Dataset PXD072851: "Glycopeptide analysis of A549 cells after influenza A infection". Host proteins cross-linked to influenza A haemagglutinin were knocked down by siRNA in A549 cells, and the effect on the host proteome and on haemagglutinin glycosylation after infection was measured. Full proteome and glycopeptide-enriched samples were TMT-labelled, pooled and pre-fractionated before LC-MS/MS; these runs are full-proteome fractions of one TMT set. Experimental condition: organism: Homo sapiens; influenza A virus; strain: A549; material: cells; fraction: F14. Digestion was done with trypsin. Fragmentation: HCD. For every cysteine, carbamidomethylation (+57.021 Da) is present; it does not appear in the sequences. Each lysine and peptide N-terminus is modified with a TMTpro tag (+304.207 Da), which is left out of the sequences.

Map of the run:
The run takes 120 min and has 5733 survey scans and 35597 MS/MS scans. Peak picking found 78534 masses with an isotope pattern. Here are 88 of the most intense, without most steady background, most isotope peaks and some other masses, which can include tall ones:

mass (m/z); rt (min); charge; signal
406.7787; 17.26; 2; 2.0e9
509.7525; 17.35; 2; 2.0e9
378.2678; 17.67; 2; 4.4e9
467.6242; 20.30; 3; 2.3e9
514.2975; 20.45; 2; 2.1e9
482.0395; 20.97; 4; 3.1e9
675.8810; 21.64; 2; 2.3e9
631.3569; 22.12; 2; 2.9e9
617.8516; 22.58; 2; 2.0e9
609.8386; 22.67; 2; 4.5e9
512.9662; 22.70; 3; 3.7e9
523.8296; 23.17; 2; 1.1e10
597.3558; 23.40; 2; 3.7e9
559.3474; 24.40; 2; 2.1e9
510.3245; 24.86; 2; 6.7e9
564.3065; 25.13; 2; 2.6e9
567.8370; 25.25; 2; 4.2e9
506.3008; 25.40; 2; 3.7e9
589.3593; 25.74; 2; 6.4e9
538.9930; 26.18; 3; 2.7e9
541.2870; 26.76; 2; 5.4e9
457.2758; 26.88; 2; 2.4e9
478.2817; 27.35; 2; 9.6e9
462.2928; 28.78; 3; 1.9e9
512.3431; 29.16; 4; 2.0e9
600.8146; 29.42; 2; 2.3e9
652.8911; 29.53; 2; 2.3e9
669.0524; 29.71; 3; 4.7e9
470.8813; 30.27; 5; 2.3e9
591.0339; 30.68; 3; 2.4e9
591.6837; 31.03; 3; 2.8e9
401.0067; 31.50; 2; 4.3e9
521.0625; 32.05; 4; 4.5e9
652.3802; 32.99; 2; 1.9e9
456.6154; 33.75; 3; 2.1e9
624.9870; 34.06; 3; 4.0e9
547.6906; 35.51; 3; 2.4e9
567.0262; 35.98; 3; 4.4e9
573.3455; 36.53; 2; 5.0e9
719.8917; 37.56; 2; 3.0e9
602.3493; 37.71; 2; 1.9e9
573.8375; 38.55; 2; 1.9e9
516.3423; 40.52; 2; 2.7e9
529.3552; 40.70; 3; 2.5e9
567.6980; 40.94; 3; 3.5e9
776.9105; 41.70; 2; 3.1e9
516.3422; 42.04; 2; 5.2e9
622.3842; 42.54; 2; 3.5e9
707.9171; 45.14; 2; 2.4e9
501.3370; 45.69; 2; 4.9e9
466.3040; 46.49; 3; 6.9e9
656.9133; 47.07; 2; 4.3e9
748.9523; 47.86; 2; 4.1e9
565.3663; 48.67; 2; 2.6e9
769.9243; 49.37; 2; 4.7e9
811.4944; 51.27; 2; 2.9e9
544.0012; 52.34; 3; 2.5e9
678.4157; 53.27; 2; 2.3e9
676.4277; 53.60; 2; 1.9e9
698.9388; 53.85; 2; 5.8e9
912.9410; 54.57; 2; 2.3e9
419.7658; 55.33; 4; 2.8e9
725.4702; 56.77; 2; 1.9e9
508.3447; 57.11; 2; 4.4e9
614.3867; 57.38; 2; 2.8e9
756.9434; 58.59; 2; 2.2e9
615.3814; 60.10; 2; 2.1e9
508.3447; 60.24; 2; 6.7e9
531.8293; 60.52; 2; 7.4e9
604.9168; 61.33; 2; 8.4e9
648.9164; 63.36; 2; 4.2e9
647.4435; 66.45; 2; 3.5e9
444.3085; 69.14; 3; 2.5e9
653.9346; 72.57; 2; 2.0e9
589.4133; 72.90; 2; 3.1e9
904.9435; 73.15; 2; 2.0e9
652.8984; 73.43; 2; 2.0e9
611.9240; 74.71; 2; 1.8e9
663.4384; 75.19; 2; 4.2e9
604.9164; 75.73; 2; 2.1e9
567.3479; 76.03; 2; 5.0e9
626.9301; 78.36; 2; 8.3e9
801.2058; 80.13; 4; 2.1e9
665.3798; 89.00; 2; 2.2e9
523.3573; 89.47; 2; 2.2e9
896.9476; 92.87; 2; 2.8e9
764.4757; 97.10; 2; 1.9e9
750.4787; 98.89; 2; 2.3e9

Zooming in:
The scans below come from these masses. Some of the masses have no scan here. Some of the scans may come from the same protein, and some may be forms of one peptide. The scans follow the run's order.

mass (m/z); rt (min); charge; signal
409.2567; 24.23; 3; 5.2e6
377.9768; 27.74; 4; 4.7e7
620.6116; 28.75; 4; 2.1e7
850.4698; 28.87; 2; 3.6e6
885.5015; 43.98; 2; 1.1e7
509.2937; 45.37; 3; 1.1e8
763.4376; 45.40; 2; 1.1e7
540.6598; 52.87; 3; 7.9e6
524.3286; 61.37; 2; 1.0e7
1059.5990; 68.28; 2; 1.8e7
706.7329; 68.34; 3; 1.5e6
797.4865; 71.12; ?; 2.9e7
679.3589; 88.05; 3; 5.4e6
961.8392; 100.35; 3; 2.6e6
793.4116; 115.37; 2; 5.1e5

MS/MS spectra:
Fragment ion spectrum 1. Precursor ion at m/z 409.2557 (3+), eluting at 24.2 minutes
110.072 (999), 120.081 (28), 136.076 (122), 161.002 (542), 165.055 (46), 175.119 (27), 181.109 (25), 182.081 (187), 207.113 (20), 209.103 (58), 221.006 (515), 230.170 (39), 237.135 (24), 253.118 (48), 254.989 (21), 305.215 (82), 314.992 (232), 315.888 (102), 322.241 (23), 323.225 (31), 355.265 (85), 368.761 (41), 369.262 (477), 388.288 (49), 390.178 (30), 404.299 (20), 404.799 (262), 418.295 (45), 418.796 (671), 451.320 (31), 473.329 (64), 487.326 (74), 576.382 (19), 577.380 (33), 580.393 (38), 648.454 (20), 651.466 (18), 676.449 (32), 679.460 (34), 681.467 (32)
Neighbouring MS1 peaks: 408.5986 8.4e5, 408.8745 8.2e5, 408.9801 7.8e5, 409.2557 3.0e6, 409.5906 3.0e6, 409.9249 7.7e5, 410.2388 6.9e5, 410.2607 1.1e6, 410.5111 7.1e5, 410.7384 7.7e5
ID: not identified

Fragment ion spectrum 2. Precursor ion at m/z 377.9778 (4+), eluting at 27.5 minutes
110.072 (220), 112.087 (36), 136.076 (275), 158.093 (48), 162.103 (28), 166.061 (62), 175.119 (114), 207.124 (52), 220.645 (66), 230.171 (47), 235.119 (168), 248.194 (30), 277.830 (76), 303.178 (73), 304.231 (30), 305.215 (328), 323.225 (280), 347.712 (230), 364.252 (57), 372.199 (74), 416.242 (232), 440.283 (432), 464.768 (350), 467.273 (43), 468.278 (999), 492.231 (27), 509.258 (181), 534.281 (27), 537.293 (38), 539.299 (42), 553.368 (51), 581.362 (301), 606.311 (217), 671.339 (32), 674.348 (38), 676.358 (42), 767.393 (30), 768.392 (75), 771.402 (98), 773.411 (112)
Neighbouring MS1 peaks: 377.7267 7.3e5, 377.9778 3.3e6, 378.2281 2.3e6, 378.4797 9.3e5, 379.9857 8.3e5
ID: unidentified

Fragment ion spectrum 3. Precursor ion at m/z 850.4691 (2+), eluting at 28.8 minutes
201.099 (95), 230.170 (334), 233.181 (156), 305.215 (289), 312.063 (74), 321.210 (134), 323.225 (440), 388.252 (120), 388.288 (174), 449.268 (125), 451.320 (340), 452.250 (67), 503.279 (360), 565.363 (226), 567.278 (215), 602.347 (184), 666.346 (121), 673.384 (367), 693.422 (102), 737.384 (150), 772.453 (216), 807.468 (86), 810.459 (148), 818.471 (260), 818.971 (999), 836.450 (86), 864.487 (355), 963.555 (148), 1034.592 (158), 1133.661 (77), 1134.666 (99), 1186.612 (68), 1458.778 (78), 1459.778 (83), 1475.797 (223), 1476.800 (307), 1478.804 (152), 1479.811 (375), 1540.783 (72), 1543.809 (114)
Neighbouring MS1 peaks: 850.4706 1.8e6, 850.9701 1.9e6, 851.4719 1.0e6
ID: M(+15.99)DVAVGNQNK
Probability correct: 99%
From: [F-actin]-monooxygenase MICAL3 (MICAL3, Q7RTP6)
Fragment matches:
- intact tag, 305.22
- y1, 451.32
- b1, 452.25
- b2-CH4SO, 503.28
- y2, 565.36
- b2, 567.28
- b3-CH4SO, 602.35
- b3, 666.35
- b4-CH4SO, 673.38
- y3, 693.42
- b4, 737.38
- b5-CH4SO, 772.45
- y4, 807.47
- prec-CH4SO++, 818.47
- b5, 836.45
- y5, 864.49
- y6, 963.56
- y7, 1034.59
- y8, 1133.66
- y8 iso1, 1134.67

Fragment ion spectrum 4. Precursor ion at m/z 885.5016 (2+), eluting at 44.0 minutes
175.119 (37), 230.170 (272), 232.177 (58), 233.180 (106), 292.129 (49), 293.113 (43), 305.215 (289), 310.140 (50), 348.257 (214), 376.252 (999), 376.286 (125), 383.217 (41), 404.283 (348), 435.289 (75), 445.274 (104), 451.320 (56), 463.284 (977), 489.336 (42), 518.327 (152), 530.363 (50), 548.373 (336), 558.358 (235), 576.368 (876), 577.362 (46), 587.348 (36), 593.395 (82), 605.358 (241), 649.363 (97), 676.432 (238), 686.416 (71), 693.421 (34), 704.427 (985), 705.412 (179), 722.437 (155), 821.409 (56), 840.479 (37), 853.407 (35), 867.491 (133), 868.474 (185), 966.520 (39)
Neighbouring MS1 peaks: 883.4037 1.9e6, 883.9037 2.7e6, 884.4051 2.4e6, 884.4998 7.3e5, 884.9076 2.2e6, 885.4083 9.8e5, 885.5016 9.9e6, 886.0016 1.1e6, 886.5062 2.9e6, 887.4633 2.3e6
ID: ALSEVSGENQK
Probability correct: 99%
From: Volume-regulated anion channel subunit LRRC8E (LRRC8E, Q6NSJ5)
Fragment matches:
- intact tag, 305.22
- a1, 348.26
- b1, 376.25
- y1, 451.32
- b2, 489.34
- a3, 548.37
- b3-H2O, 558.36
- b3, 576.37
- y3, 693.42
- b4, 705.41
- y6, 966.52

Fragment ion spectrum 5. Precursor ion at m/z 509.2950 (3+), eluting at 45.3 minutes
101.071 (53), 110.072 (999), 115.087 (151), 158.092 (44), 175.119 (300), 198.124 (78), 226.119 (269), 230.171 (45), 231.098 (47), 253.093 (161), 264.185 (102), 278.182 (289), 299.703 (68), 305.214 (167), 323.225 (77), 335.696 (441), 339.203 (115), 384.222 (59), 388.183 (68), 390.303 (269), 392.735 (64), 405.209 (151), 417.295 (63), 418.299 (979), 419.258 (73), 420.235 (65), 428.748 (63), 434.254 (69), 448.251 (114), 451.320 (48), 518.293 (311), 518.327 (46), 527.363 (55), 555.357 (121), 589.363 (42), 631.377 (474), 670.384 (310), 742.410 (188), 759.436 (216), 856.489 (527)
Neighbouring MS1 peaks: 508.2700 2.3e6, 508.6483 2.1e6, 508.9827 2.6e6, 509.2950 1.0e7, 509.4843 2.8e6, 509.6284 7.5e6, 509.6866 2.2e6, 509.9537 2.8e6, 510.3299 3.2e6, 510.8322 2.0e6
ID: IHDPQLLTER
Probability correct: 99%
From: Aspartate--tRNA ligase, cytoplasmic (DARS1, P14868)
Fragment matches:
- imm. Q, 101.07
- imm. H, 110.07
- y1-NH3, 158.09
- y1, 175.12
- internal PQ-CO, 198.12
- internal PQ, 226.12
- internal TE, 231.10
- internal HD, 253.09
- b2++, 278.18
- intact tag, 305.21
- b3++, 335.70
- internal PQL, 339.20
- b4++, 384.22
- y3-NH3, 388.18
- a1, 390.30
- y3, 405.21
- b1, 418.30
- y7-NH3++, 420.24
- y7++, 428.75
- b5++, 448.25
- y4, 518.29
- a2, 527.36
- b2, 555.36
- y5, 631.38
- b3, 670.38
- y6-NH3, 742.41
- y6, 759.44
- y7, 856.49

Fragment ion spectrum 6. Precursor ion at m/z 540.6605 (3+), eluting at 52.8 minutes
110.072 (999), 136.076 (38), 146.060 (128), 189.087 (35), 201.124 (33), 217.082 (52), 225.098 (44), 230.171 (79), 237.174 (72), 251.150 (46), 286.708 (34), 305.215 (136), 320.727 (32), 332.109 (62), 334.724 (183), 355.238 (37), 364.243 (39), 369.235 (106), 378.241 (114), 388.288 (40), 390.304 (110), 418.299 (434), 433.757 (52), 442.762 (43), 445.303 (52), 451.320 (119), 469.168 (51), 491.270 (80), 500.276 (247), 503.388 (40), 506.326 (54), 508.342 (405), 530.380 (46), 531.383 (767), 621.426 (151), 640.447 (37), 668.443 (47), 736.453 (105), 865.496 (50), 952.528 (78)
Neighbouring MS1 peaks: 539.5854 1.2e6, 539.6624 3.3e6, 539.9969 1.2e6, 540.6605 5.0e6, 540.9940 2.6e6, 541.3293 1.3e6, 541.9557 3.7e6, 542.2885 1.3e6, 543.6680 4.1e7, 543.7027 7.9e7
ID: ILHSEDLGK
Probability correct: 99%
From: SUMO-activating enzyme subunit 2 (UBA2, Q9UBT2)
Fragment matches:
- imm. H, 110.07
- internal SE-CO, 189.09
- internal SE, 217.08
- internal HS, 225.10
- internal LH, 251.15
- intact tag, 305.22
- internal SED, 332.11
- b3++, 334.72
- b4-H2O++, 369.24
- b4++, 378.24
- a1, 390.30
- b1, 418.30
- b5-H2O++, 433.76
- b5++, 442.76
- y1, 451.32
- internal HSED, 469.17
- b6-H2O++, 491.27
- b6++, 500.28
- a2, 503.39
- y2, 508.34
- b2, 531.38
- y3, 621.43
- a3, 640.45
- b3, 668.44
- y4, 736.45
- y5, 865.50
- y6, 952.53

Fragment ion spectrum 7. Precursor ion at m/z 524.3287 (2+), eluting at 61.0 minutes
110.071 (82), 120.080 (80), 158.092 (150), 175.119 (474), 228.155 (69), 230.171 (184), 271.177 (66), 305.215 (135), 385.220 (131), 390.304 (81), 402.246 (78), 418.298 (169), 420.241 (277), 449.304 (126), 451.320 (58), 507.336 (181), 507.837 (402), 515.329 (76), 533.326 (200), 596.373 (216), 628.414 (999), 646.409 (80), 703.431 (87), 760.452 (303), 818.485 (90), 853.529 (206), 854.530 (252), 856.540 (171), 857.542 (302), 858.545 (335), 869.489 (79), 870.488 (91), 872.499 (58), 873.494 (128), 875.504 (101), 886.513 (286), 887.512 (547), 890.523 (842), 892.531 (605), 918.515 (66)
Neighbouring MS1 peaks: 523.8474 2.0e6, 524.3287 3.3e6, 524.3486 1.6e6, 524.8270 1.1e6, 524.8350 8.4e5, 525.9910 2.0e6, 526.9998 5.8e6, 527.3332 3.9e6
ID: DILGGIR
Probability correct: 75%
Other candidates: DILGGLR (20%)
Leucine and isoleucine cannot be told apart here.
From: GMP reductase 2 (GMPR2, Q9P2T1) (or a close relative)
Fragment matches, taking the likeliest candidate:
- y1-NH3, 158.09
- y1, 175.12
- y2-NH3, 271.18
- intact tag, 305.22
- y4-NH3, 385.22
- y4, 402.25
- b1, 420.24
- y5, 515.33
- b2, 533.33
- y6, 628.41
- b3, 646.41
- b4, 703.43
- b5, 760.45

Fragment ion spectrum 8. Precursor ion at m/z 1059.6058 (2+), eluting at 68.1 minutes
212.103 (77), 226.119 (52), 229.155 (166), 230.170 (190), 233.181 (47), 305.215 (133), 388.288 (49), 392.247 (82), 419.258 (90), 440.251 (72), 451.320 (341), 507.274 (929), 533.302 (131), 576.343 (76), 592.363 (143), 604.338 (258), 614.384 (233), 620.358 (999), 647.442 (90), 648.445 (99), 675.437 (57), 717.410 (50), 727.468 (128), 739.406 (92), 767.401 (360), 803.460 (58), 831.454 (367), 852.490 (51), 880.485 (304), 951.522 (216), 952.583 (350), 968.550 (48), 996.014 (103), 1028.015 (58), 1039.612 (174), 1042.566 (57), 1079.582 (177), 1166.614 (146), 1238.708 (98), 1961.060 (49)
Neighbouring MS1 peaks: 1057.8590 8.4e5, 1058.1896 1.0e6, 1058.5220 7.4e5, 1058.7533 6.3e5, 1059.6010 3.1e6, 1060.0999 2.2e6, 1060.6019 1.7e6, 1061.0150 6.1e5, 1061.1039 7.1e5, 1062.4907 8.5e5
ID: NNAYLAQSPQLYK
Probability correct: 90%
From: Aspartate--tRNA ligase, cytoplasmic (DARS1, P14868)
Fragment matches:
- internal PQ, 226.12
- intact tag, 305.22
- b1, 419.26
- y1, 451.32
- b2, 533.30
- a3, 576.34
- b3, 604.34
- y2, 614.38
- y3, 727.47
- a4, 739.41
- b4, 767.40
- a5, 852.49
- b5, 880.49
- b6, 951.52
- y5, 952.58
- y6, 1039.61
- b7, 1079.58
- b8, 1166.61
- y8, 1238.71

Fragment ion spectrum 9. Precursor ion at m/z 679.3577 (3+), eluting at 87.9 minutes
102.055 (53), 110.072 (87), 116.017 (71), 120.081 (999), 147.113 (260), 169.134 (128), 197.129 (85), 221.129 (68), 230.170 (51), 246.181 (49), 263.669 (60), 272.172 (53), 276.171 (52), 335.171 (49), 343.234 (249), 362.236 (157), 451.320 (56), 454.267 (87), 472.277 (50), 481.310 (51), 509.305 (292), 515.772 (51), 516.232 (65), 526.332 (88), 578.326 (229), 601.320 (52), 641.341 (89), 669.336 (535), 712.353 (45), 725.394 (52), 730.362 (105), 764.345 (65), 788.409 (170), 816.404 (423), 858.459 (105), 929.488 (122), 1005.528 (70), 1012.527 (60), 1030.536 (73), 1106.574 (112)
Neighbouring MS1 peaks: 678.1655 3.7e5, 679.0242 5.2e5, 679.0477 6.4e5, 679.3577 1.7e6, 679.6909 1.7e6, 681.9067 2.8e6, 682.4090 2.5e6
ID: unknown

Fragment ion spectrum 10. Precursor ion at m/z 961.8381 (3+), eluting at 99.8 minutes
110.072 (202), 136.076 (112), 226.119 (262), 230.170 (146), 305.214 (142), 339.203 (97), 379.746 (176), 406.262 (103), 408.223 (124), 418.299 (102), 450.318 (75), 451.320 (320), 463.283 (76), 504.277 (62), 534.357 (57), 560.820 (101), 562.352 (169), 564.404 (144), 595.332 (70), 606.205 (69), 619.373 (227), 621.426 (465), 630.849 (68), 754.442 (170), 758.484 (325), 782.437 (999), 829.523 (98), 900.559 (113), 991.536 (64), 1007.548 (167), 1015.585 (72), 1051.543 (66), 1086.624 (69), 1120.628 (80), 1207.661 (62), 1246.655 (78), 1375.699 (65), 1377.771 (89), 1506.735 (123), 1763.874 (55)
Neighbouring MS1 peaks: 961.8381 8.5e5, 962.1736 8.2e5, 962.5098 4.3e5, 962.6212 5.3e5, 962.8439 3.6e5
ID: TGVGYPQLSAVMECADAAHGLK
Probability correct: 99%
From: GMP reductase 2 (GMPR2, Q9P2T1)
Fragment matches:
- imm. H, 110.07
- imm. Y, 136.08
- internal PQ, 226.12
- intact tag, 305.21
- internal PQL, 339.20
- y4++, 379.75
- b1, 406.26
- y1, 451.32
- b2, 463.28
- a3, 534.36
- b3, 562.35
- y2, 564.40
- b4, 619.37
- y3, 621.43
- a5, 754.44
- y4, 758.48
- b5, 782.44
- y5, 829.52
- y6, 900.56
- b7, 1007.55
- y7, 1015.59
- y17++, 1051.54
- y8, 1086.62
- b8, 1120.63
- b9, 1207.66
- y9, 1246.66
- y10, 1375.70
- b11, 1377.77
- y11, 1506.74
- y14, 1763.87

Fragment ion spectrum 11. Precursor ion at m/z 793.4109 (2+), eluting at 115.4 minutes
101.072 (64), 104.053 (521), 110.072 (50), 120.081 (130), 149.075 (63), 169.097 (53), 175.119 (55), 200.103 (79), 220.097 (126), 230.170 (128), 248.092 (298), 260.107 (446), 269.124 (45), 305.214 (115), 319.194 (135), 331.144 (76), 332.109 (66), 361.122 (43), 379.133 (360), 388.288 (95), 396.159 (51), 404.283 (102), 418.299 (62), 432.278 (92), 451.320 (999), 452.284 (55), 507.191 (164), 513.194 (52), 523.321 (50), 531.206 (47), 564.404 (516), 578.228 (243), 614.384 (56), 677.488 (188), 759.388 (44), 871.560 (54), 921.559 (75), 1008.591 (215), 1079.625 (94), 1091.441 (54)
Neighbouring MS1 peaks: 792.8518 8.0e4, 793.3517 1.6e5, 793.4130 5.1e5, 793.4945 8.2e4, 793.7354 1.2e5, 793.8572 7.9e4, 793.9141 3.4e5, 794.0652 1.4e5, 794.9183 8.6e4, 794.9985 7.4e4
ID: no confident match

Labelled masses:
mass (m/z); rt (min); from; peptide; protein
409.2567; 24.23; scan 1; unlabelled; -
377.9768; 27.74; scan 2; unlabelled; -
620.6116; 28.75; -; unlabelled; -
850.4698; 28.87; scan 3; M(+15.99)DVAVGNQNK; MICAL3
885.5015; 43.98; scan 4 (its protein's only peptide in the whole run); ALSEVSGENQK; LRRC8E (rests on one peptide)
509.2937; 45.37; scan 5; IHDPQLLTER; DARS1
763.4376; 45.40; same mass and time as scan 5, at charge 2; IHDPQLLTER; DARS1
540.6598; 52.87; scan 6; ILHSEDLGK; UBA2
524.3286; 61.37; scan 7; DILGGIR (I or L uncertain); GMPR2 (or a close relative)
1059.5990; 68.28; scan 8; NNAYLAQSPQLYK; DARS1
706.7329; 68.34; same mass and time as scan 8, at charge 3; NNAYLAQSPQLYK; DARS1
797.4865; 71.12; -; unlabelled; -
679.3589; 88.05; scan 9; unlabelled; -
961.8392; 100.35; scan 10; TGVGYPQLSAVMECADAAHGLK; GMPR2
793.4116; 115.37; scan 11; unlabelled; -

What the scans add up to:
- Scans 5 and 8: 2 peptides of Aspartate--tRNA ligase, cytoplasmic (DARS1, P14868). These scans cover residues 242-254 and 432-441 of its 501 residues.
- Scans 7 and 10: 2 peptides of GMP reductase 2 (GMPR2, Q9P2T1). These scans cover residues 192-213 and 307-313 of its 348 residues. 1 of the peptides could also come from a close relative.